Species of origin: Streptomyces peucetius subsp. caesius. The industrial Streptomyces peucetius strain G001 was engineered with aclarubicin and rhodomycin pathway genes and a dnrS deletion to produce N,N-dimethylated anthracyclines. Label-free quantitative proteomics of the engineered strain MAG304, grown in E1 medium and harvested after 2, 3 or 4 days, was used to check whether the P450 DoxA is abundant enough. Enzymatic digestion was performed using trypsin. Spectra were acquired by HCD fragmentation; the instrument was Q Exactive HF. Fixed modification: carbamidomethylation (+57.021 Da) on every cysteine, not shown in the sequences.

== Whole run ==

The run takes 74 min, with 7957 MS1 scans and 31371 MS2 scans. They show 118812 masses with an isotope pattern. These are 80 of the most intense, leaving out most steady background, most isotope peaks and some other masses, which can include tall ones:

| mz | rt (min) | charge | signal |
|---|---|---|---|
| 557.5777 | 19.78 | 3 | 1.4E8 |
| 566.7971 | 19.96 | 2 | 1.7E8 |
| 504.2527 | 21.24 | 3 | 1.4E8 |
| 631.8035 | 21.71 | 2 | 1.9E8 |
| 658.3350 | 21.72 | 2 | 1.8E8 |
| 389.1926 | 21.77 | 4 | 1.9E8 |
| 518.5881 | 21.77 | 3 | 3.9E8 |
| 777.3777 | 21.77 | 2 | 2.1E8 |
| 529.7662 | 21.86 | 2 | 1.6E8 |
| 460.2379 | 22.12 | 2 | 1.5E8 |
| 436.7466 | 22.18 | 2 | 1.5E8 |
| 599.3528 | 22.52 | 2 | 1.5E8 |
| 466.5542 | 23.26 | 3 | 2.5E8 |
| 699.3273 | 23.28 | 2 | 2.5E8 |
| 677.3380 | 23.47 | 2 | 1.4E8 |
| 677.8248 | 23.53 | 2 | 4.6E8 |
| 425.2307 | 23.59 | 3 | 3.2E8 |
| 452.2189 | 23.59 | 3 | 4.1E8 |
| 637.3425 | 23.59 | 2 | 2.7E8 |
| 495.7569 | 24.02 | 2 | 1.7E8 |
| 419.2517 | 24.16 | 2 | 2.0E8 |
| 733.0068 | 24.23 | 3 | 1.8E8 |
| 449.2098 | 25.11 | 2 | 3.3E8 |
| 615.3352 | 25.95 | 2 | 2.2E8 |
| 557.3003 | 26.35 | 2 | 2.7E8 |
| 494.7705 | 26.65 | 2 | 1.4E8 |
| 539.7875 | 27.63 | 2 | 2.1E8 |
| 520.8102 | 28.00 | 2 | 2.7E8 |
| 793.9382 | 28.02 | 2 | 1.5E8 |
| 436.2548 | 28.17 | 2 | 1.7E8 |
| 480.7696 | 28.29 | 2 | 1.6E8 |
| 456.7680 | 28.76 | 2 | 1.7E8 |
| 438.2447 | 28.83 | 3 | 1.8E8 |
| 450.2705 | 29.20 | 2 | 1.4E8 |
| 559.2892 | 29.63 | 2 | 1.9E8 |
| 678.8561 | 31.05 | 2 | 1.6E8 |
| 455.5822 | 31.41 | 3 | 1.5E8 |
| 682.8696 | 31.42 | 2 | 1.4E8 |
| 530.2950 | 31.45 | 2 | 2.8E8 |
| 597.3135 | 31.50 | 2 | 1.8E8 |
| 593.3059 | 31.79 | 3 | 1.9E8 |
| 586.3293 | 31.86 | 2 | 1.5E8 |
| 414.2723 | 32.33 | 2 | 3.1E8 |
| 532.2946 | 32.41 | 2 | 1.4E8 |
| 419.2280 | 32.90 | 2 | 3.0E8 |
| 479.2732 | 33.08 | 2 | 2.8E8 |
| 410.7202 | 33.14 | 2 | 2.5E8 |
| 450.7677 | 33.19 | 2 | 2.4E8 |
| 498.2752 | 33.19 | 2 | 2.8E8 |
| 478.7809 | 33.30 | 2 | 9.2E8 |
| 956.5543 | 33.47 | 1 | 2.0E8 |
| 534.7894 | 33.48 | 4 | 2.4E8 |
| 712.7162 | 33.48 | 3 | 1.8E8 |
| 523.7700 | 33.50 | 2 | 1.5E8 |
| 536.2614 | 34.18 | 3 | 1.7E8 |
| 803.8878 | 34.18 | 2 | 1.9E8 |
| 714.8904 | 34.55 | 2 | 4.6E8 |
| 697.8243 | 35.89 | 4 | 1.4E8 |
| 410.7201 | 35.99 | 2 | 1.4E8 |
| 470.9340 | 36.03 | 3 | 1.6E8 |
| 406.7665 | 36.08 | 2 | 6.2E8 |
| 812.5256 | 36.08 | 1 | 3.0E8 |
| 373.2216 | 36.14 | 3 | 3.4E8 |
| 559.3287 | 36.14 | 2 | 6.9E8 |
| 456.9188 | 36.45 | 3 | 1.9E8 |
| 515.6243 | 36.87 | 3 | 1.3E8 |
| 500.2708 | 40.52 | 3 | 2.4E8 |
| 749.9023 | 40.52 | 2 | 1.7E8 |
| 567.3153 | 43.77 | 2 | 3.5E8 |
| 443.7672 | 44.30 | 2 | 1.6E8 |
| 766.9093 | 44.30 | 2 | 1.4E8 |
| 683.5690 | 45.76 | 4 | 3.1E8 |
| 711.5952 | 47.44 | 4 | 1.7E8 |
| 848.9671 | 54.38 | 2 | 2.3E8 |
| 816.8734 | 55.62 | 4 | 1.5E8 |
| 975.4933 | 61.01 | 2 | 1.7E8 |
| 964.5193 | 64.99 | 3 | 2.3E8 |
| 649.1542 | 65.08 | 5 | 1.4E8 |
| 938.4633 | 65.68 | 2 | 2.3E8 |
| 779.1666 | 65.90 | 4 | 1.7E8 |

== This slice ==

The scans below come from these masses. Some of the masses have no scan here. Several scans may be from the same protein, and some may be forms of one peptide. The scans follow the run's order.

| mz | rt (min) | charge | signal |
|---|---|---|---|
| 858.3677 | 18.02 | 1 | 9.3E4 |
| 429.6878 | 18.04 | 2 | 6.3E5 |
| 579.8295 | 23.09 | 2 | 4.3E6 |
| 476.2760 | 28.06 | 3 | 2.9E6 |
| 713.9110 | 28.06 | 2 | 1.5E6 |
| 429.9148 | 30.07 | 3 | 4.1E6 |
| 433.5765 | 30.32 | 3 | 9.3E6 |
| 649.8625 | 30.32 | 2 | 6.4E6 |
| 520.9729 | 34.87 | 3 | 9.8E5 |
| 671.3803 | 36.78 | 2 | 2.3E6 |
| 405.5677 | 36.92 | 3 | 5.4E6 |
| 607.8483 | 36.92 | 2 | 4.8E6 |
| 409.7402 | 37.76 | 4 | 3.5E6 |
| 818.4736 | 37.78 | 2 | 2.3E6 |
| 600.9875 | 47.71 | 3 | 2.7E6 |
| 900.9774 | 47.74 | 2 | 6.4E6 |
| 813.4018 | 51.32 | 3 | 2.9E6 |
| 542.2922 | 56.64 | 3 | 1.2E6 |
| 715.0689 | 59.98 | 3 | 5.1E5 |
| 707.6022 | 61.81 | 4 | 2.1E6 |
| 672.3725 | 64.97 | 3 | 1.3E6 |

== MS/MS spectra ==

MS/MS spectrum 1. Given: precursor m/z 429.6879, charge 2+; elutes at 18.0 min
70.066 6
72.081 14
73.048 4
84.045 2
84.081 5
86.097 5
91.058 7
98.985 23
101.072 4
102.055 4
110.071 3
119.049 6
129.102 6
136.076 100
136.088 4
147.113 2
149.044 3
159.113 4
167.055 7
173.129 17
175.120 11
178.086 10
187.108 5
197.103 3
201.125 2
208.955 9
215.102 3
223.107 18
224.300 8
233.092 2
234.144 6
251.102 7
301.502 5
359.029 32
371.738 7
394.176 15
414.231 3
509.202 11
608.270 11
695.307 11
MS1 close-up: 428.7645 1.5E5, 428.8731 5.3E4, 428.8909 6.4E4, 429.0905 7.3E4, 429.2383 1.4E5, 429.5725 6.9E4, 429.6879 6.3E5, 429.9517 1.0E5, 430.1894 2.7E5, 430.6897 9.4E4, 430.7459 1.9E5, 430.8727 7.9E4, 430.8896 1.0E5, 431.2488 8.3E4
Leading candidate: YSVDCSK
Est. probability: 0.99
Fragment annotation: [(72.081, "immonium V"), (84.081, "immonium K-NH3"), (129.102, "y1-H2O"), (136.076, "immonium Y"), (147.113, "y1"), (159.113, "int SV-CO"), (187.108, "int SV"), (215.102, "int VD"), (223.107, "a2"), (233.092, "b2-H2O"), (234.144, "y2"), (251.102, "b2"), (394.176, "y3"), (509.202, "y4"), (608.270, "y5"), (695.307, "y6")]

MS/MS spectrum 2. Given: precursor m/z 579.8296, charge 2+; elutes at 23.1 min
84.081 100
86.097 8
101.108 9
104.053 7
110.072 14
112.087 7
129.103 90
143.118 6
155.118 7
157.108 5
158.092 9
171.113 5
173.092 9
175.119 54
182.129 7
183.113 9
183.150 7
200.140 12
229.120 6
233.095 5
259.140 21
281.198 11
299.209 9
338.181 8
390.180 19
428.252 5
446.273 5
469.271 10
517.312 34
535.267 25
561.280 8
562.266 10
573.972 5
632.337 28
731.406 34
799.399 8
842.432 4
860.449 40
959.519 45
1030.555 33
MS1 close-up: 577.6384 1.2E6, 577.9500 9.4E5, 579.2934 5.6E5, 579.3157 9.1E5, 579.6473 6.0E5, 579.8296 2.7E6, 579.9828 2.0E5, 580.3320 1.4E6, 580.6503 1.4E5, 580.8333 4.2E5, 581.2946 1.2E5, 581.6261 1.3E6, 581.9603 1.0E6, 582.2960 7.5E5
Leading candidate: KAVEVDATVAR
Est. probability: 0.99
Fragment annotation: [(84.081, "immonium K-NH3"), (101.108, "a1"), (112.087, "immonium R-NH3"), (143.118, "int AV-CO"), (157.108, "y1-H2O"), (158.092, "y1-NH3"), (171.113, "int AV"), (173.092, "int AT"), (175.119, "y1"), (182.129, "b2-H2O"), (183.113, "b2-NH3"), (200.140, "b2"), (229.120, "int VE"), (281.198, "b3-H2O"), (299.209, "b3"), (428.252, "b4"), (446.273, "y4"), (517.312, "y5"), (632.337, "y6"), (731.406, "y7"), (842.432, "y8-H2O"), (860.449, "y8"), (959.519, "y9"), (1030.555, "y10")]

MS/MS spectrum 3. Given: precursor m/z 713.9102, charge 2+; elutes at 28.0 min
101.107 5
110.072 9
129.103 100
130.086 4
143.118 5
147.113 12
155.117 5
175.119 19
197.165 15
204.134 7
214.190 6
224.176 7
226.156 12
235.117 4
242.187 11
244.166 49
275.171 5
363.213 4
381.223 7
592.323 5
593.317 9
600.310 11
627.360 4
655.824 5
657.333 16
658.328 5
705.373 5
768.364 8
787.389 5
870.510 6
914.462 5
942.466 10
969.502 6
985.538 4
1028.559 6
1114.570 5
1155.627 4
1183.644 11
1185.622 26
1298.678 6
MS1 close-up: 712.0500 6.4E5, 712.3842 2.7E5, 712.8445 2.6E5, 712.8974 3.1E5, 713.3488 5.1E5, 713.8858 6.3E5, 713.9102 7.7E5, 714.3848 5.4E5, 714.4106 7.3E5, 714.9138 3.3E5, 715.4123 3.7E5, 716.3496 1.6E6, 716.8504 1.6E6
Leading candidate: KIAEDFTKLHPK
Est. probability: 0.99
Source protein: Extracellular solute-binding protein (OGH68_28780, A0ABY6IGM8)
Fragment annotation: [(101.107, "a1"), (110.072, "immonium H"), (129.103, "y1-H2O"), (130.086, "y1-NH3"), (147.113, "y1"), (214.190, "a2"), (224.176, "b2-H2O"), (226.156, "y2-H2O"), (235.117, "int HP"), (242.187, "b2"), (244.166, "y2"), (363.213, "y3-H2O"), (381.223, "y3"), (592.323, "b10++"), (593.317, "y10++"), (787.389, "b7-H2O"), (870.510, "y7"), (985.538, "y8"), (1028.559, "b9-H2O"), (1114.570, "y9"), (1183.644, "b10"), (1185.622, "y10")]
Looks chimeric with: KLTDALQGPGGNAGK (2+, m/z 713.89): y2 204.134, y3 275.171, y7 600.310, y8 657.333, y11 969.502

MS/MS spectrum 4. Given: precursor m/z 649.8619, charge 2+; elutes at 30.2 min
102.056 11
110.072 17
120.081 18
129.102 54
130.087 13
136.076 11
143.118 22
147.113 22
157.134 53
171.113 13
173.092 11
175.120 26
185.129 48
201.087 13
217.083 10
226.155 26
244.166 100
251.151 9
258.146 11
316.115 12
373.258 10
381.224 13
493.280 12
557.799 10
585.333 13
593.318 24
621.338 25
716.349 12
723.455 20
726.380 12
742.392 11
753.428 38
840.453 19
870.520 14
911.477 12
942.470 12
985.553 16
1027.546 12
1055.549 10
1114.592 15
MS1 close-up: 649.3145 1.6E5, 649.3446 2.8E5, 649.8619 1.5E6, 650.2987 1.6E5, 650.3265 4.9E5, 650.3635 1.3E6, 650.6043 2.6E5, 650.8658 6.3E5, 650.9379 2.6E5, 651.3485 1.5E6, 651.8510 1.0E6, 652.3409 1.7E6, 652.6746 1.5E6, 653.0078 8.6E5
Relative to scan 3, this peptide measures about 128.10 Da lighter. The peaks in common include scan 3's y1, y2, y3, y7, y8, y9 and y10++. Shifted by that mass: that scan's b10 to 1055.549 (b9 here).
Leading candidate: IAEDFTKLHPK
Est. probability: 0.99
Source protein: Extracellular solute-binding protein (OGH68_28780, A0ABY6IGM8)
Fragment annotation: [(102.056, "immonium E"), (110.072, "immonium H"), (120.081, "immonium F"), (129.102, "y1-H2O"), (130.087, "y1-NH3"), (147.113, "y1"), (157.134, "a2"), (173.092, "int AE-CO"), (185.129, "b2"), (201.087, "int AE"), (226.155, "y2-H2O"), (244.166, "y2"), (251.151, "int LH"), (316.115, "int AED"), (381.224, "y3"), (493.280, "y8++"), (557.799, "y9++"), (593.318, "y10++"), (723.455, "y6"), (870.520, "y7"), (985.553, "y8"), (1055.549, "b9"), (1114.592, "y9")]

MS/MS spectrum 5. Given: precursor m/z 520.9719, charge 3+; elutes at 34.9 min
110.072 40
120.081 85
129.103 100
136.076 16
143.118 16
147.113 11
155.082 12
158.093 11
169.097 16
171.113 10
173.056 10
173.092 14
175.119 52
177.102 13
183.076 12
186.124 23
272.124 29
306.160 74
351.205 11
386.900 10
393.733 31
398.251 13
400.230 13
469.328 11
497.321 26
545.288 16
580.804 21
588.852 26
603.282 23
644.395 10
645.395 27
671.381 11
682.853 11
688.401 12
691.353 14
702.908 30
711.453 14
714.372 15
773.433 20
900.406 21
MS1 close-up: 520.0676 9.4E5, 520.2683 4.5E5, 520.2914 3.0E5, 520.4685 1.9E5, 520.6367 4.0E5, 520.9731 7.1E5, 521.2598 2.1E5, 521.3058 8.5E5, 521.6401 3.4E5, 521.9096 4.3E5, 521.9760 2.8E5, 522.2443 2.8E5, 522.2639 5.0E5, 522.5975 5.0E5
Leading candidate: RLQVFEVNAEVKK with an M+1 precursor
Est. probability: 0.90
Fragment annotation: [(120.081, "immonium F"), (129.103, "y1-H2O"), (147.113, "y1"), (398.251, "b3"), (469.328, "a4"), (497.321, "b4"), (644.395, "b5"), (645.395, "b5 13C"), (688.401, "y6"), (773.433, "b6")]

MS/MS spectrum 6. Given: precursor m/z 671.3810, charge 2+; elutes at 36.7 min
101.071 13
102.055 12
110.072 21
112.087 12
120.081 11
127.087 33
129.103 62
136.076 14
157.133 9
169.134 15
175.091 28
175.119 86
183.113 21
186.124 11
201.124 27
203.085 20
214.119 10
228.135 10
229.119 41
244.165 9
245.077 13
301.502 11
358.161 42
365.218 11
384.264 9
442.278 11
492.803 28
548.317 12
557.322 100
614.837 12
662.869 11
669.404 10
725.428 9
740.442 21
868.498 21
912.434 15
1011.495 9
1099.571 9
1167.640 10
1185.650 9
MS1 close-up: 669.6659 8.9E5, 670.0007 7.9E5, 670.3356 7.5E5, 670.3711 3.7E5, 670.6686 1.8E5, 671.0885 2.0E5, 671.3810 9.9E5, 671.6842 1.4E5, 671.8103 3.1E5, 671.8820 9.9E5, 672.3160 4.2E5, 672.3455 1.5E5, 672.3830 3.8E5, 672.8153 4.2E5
Leading candidate: no peptide assigned

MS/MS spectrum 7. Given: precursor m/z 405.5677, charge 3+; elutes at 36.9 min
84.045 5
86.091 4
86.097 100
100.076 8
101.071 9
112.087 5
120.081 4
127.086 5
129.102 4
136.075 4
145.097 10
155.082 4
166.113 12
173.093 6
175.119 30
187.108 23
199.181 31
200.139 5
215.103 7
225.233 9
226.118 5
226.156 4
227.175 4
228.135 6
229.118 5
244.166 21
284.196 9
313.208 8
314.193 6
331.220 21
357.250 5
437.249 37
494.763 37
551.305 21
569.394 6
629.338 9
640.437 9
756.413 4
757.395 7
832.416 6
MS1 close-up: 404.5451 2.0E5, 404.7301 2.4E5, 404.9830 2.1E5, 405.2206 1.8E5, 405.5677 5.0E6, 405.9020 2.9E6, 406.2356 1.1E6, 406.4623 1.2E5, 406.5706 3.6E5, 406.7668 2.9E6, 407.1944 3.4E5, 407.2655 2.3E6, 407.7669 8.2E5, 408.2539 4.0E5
Leading candidate: LLDVQSLDRR
Est. probability: 0.99
Fragment annotation: [(84.045, "immonium Q-NH3"), (86.097, "immonium L/I"), (101.071, "immonium Q"), (112.087, "immonium R-NH3"), (166.113, "y2++"), (175.119, "y1"), (187.108, "int DV-CO"), (199.181, "a2"), (200.139, "int VQ-CO"), (215.103, "int DV"), (227.175, "b2"), (228.135, "int VQ"), (229.118, "int LD"), (313.208, "y2-H2O"), (314.193, "y2-NH3"), (331.220, "y2"), (437.249, "y7++"), (494.763, "y8++"), (551.305, "y9++"), (629.338, "y5-NH3"), (756.413, "y6-H2O"), (757.395, "y6-NH3")]

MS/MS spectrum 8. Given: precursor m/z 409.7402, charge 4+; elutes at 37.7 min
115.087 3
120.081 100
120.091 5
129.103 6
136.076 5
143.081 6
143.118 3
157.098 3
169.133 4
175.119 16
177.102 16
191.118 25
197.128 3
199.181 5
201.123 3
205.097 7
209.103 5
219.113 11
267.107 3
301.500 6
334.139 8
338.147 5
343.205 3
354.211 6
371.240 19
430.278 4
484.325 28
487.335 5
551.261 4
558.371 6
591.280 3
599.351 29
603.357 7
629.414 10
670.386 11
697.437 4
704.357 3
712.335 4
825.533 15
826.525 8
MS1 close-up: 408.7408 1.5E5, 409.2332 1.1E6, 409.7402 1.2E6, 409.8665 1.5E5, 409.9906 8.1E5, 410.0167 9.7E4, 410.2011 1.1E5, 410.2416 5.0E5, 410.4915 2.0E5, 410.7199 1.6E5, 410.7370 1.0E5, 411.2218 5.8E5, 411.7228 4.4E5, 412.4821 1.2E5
Leading candidate: VGFAVAHEPVAAALRK
Est. probability: 0.90
Source protein: Aromatic amino acid aminotransferase (hisC, A0ABY6I8B5)
Fragment annotation: [(120.081, "immonium F"), (129.103, "a2"), (157.098, "b2"), (338.147, "int AHE"), (487.335, "y4"), (558.371, "y5"), (629.414, "y6"), (825.533, "y8")]

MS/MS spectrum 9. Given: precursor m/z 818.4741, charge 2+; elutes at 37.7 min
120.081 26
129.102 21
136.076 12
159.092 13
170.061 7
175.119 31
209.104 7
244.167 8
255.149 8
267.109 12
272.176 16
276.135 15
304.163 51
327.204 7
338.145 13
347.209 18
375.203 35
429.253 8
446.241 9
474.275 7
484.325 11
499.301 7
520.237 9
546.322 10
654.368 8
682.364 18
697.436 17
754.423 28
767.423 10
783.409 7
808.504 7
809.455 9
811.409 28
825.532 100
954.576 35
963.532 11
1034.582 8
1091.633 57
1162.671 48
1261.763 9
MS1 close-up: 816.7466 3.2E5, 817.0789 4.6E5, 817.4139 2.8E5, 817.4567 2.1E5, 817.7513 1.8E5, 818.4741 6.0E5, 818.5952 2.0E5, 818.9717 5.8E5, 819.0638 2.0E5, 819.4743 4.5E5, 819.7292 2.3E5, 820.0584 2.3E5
Leading candidate: VGFAVAHEPVAAALRK
Est. probability: 0.90
Source protein: Aromatic amino acid aminotransferase (hisC, A0ABY6I8B5)
Fragment annotation: [(120.081, "immonium F"), (129.102, "a2"), (209.104, "int AH"), (267.109, "int HE"), (276.135, "int GFA"), (304.163, "b3"), (327.204, "int AAAL"), (338.145, "int AHE"), (347.209, "a4"), (375.203, "b4"), (474.275, "b5"), (546.322, "y10++"), (682.364, "b7"), (808.504, "y8-NH3"), (811.409, "b8"), (825.532, "y8"), (954.576, "y9"), (1091.633, "y10"), (1162.671, "y11")]

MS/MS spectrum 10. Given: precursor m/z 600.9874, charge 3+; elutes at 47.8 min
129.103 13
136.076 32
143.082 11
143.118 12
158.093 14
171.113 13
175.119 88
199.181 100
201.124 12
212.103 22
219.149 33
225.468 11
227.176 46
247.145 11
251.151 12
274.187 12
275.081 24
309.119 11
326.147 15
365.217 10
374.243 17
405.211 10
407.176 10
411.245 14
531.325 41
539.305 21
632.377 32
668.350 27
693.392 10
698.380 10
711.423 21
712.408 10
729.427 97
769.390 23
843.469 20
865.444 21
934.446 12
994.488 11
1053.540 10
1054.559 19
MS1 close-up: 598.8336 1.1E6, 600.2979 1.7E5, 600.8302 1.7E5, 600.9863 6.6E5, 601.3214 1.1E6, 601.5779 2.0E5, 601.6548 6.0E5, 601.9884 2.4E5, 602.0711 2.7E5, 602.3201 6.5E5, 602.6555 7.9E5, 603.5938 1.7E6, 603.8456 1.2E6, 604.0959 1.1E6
Leading candidate: LIFVCNPNNPTGTVVR
Est. probability: 0.99
Source protein: Aromatic amino acid aminotransferase (hisC, A0ABY6I8B5)
Fragment annotation: [(158.093, "y1-NH3"), (175.119, "y1"), (199.181, "a2"), (201.124, "int TV"), (212.103, "int NP"), (219.149, "int FV-CO"), (227.176, "b2"), (247.145, "int FV"), (274.187, "y2"), (275.081, "int CN"), (326.147, "int NPN"), (365.217, "y7++"), (374.243, "b3"), (407.176, "int FVC"), (531.325, "y5"), (632.377, "y6"), (711.423, "y7-H2O"), (729.427, "y7"), (843.469, "y8"), (1054.559, "y10")]

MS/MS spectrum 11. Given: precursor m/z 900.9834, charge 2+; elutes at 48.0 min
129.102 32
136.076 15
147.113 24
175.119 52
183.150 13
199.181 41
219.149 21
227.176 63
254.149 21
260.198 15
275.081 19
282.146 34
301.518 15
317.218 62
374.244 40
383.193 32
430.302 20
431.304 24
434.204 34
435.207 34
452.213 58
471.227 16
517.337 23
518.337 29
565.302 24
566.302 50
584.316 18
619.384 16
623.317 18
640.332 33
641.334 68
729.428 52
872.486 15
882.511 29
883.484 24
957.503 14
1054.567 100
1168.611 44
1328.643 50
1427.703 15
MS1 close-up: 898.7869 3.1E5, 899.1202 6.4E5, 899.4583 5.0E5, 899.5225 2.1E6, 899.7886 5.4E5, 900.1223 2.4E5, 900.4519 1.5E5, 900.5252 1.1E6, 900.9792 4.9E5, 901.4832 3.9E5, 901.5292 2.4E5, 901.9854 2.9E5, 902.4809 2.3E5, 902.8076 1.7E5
Same neutral mass as scan 10, at another charge and at about the same time. Shared peaks include scan 10's b2, b3, y1, y7 and y10.
Leading candidate: LIFVCNPNNPTGTVVR
Est. probability: 0.90
Source protein: Aromatic amino acid aminotransferase (hisC, A0ABY6I8B5)
Fragment annotation: [(175.119, "y1"), (199.181, "a2"), (227.176, "b2"), (374.244, "b3"), (729.428, "y7"), (1054.567, "y10"), (1168.611, "y11"), (1328.643, "y12"), (1427.703, "y13")]

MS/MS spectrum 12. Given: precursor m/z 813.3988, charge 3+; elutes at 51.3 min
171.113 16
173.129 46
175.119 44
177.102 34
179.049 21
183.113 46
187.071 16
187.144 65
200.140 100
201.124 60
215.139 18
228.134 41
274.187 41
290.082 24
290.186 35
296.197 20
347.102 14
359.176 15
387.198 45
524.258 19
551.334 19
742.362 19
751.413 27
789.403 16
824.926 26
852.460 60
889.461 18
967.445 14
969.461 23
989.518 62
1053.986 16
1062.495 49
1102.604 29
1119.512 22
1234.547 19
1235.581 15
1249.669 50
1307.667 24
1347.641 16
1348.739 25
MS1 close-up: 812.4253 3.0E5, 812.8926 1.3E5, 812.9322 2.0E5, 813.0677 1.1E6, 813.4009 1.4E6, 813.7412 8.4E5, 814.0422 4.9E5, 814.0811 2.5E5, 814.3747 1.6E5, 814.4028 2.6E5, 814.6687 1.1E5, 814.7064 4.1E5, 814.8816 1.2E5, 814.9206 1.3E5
Leading candidate: VTIGECEANDVFLHTAETFRK with an M+1 precursor
Est. probability: 0.99
Source protein: Aromatic amino acid aminotransferase (hisC, A0ABY6I8B5)
Fragment annotation: [(171.113, "int IG"), (173.129, "a2"), (183.113, "b2-H2O"), (187.071, "int GE"), (187.144, "int TI-CO"), (201.124, "b2"), (215.139, "int TI"), (290.082, "int EC"), (296.197, "b3-H2O"), (347.102, "int GEC"), (551.334, "y4"), (751.413, "y6"), (789.403, "y13++"), (824.926, "y14++"), (852.460, "y7"), (969.461, "y16++"), (989.518, "y8"), (1053.986, "y18-NH3++"), (1062.495, "y18++"), (1102.604, "y9"), (1249.669, "y10"), (1348.739, "y11")]

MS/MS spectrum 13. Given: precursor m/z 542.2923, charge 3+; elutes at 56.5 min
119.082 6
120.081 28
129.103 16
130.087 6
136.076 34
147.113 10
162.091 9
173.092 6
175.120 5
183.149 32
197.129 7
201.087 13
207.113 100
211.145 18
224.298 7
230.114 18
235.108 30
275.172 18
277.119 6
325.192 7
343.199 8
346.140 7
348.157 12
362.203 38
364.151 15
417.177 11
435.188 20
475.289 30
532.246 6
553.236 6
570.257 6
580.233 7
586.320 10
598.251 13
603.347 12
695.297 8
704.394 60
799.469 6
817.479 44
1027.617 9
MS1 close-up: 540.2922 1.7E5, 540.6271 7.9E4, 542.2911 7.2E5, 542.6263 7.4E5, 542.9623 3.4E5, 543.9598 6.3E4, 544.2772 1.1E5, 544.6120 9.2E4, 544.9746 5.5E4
Leading candidate: SFEAYPIITQISGAK
Est. probability: 0.99
Source protein: Aromatic amino acid aminotransferase (hisC, A0ABY6I8B5)
Fragment annotation: [(120.081, "immonium F"), (129.103, "y1-H2O"), (130.087, "y1-NH3"), (136.076, "immonium Y"), (147.113, "y1"), (173.092, "y4-NH3++"), (183.149, "int PI-CO"), (201.087, "int EA"), (207.113, "a2"), (211.145, "int PI"), (230.114, "int TQ"), (235.108, "b2"), (275.172, "y3"), (277.119, "int FE"), (343.199, "int ITQ"), (346.140, "b3-H2O"), (348.157, "int FEA"), (362.203, "y4"), (364.151, "b3"), (417.177, "b4-H2O"), (435.188, "b4"), (475.289, "y5"), (570.257, "a5"), (586.320, "y6-NH3"), (598.251, "b5"), (603.347, "y6"), (704.394, "y7"), (799.469, "y8-H2O"), (817.479, "y8"), (1027.617, "y10")]

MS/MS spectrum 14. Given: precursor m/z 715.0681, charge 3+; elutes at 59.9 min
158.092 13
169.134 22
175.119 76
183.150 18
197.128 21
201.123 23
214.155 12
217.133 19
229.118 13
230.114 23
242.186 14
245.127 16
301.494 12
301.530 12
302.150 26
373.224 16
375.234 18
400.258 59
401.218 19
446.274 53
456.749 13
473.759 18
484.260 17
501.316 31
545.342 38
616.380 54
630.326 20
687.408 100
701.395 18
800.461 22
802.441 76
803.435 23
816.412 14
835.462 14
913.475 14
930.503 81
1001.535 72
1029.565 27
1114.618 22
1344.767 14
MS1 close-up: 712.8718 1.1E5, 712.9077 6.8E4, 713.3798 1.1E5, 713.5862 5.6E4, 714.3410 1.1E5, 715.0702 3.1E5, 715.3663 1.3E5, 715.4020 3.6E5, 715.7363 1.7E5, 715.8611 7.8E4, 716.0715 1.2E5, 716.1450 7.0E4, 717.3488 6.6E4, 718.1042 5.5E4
Leading candidate: KTAVPFGVTQLAQDAAVASLR
Est. probability: 0.99
Source protein: Aromatic amino acid aminotransferase (hisC, A0ABY6I8B5)
Fragment annotation: [(158.092, "y1-NH3"), (169.134, "int VP-CO"), (175.119, "y1"), (197.128, "int VP"), (201.123, "int VT"), (217.133, "int PF-CO"), (230.114, "int TQ"), (245.127, "int PF"), (302.150, "int PFG"), (375.234, "y3"), (400.258, "b4"), (401.218, "int VPFG"), (446.274, "y4"), (456.749, "y9-H2O++"), (545.342, "y5"), (616.380, "y6"), (630.326, "int PFGVTQ"), (687.408, "y7"), (701.395, "b7"), (800.461, "b8"), (802.441, "y8"), (913.475, "y9-NH3"), (930.503, "y9"), (1001.535, "y10"), (1029.565, "b10"), (1114.618, "y11")]

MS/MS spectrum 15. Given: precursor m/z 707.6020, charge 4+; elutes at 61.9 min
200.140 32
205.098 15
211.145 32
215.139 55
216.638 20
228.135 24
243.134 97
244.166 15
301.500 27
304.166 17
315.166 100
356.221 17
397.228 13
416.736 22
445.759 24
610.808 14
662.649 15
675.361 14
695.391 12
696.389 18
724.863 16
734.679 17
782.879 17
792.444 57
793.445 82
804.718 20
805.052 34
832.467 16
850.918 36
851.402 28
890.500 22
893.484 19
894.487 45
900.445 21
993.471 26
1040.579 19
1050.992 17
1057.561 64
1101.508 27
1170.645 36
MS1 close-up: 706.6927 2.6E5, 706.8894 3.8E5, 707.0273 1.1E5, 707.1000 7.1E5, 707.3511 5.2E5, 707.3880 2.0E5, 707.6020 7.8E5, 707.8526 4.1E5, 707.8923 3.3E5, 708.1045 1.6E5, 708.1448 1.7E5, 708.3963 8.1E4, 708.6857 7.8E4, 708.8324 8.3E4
Leading candidate: SVQVPLTDGEVHDLDAMADAITDRTR with an M+2 precursor
Est. probability: 0.90
Source protein: Aromatic amino acid aminotransferase (hisC, A0ABY6I8B5)
Fragment annotation: [(216.638, "y3++"), (315.166, "b3"), (416.736, "y7++"), (610.808, "y11++"), (662.649, "y18+++"), (724.863, "y13++"), (734.679, "y20+++"), (804.718, "y22+++"), (805.052, "y22+++ 13C"), (832.467, "y7"), (850.918, "y15++"), (900.445, "y16++"), (993.471, "y18++"), (1050.992, "y19++"), (1101.508, "y20++")]

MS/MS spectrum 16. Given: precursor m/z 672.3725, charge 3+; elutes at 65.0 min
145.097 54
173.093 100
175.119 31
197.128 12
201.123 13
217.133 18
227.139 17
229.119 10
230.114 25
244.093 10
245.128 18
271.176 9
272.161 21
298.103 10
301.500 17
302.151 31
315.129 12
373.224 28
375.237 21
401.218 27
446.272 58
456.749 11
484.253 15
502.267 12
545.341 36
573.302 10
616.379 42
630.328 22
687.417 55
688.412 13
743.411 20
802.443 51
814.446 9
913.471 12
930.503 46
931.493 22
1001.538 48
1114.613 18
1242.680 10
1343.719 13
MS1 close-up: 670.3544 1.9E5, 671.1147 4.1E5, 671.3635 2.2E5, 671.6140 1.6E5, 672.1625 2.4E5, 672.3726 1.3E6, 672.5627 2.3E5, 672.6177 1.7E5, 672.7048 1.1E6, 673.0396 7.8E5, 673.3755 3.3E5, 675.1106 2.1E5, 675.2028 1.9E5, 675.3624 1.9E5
Relative to scan 14, the neutral mass is about 128.09 Da lighter. Recurring here: scan 14's y4, y5, y6, y7, y8, y9, y10 and y11. Shifted by that mass: that scan's b7 to 573.302 (b6 here).
Leading candidate: TAVPFGVTQLAQDAAVASLR
Est. probability: 0.99
Source protein: Aromatic amino acid aminotransferase (hisC, A0ABY6I8B5)
Fragment annotation: [(145.097, "a2"), (173.093, "b2"), (175.119, "y1"), (197.128, "int VP"), (201.123, "int VT"), (217.133, "int PF-CO"), (230.114, "int TQ"), (244.093, "int QD"), (245.128, "int PF"), (271.176, "y2-NH3"), (272.161, "b3"), (302.151, "int PFG"), (315.129, "int AQD"), (375.237, "y3"), (401.218, "int VPFG"), (446.272, "y4"), (456.749, "y9-H2O++"), (502.267, "int PFGVT"), (545.341, "y5"), (573.302, "b6"), (616.379, "y6"), (630.328, "int PFGVTQ"), (687.417, "y7"), (802.443, "y8"), (913.471, "y9-NH3"), (930.503, "y9"), (1001.538, "y10"), (1114.613, "y11"), (1242.680, "y12"), (1343.719, "y13")]

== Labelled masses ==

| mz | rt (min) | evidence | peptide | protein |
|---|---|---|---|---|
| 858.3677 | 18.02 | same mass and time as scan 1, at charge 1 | YSVDCSK | - |
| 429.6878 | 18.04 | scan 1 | YSVDCSK | - |
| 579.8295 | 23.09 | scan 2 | KAVEVDATVAR | - |
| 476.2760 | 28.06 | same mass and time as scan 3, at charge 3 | KIAEDFTKLHPK | Extracellular solute-binding protein (A0ABY6IGM8) |
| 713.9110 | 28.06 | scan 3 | KIAEDFTKLHPK | Extracellular solute-binding protein (A0ABY6IGM8) |
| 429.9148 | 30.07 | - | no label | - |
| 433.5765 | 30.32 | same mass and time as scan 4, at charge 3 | IAEDFTKLHPK | Extracellular solute-binding protein (A0ABY6IGM8) |
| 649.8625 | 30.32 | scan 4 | IAEDFTKLHPK | Extracellular solute-binding protein (A0ABY6IGM8) |
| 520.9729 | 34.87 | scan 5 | RLQVFEVNAEVKK with an M+1 precursor | - |
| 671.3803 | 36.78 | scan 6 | no label | - |
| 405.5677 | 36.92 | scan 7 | LLDVQSLDRR | - |
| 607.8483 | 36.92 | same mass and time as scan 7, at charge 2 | LLDVQSLDRR | - |
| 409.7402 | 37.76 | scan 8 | VGFAVAHEPVAAALRK | hisC |
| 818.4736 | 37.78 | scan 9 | VGFAVAHEPVAAALRK | hisC |
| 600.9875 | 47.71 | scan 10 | LIFVCNPNNPTGTVVR | hisC |
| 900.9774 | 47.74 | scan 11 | LIFVCNPNNPTGTVVR | hisC |
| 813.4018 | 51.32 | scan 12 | VTIGECEANDVFLHTAETFRK with an M+1 precursor | hisC |
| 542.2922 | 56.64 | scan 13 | SFEAYPIITQISGAK | hisC |
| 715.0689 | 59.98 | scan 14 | KTAVPFGVTQLAQDAAVASLR | hisC |
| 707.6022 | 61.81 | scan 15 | SVQVPLTDGEVHDLDAMADAITDRTR with an M+2 precursor | hisC |
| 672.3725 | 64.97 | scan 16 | TAVPFGVTQLAQDAAVASLR | hisC |

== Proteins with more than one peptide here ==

- Scans 3 and 4: 2 peptides of Extracellular solute-binding protein (OGH68_28780, A0ABY6IGM8). These scans cover residues 57-68 of its 423 residues.
- Scans 8, 9, 10, 11, 12, 13, 14, 15 and 16: 7 peptides of Aromatic amino acid aminotransferase (hisC, A0ABY6I8B5). These scans cover residues 114-170, 232-267 and 337-357 of its 359 residues.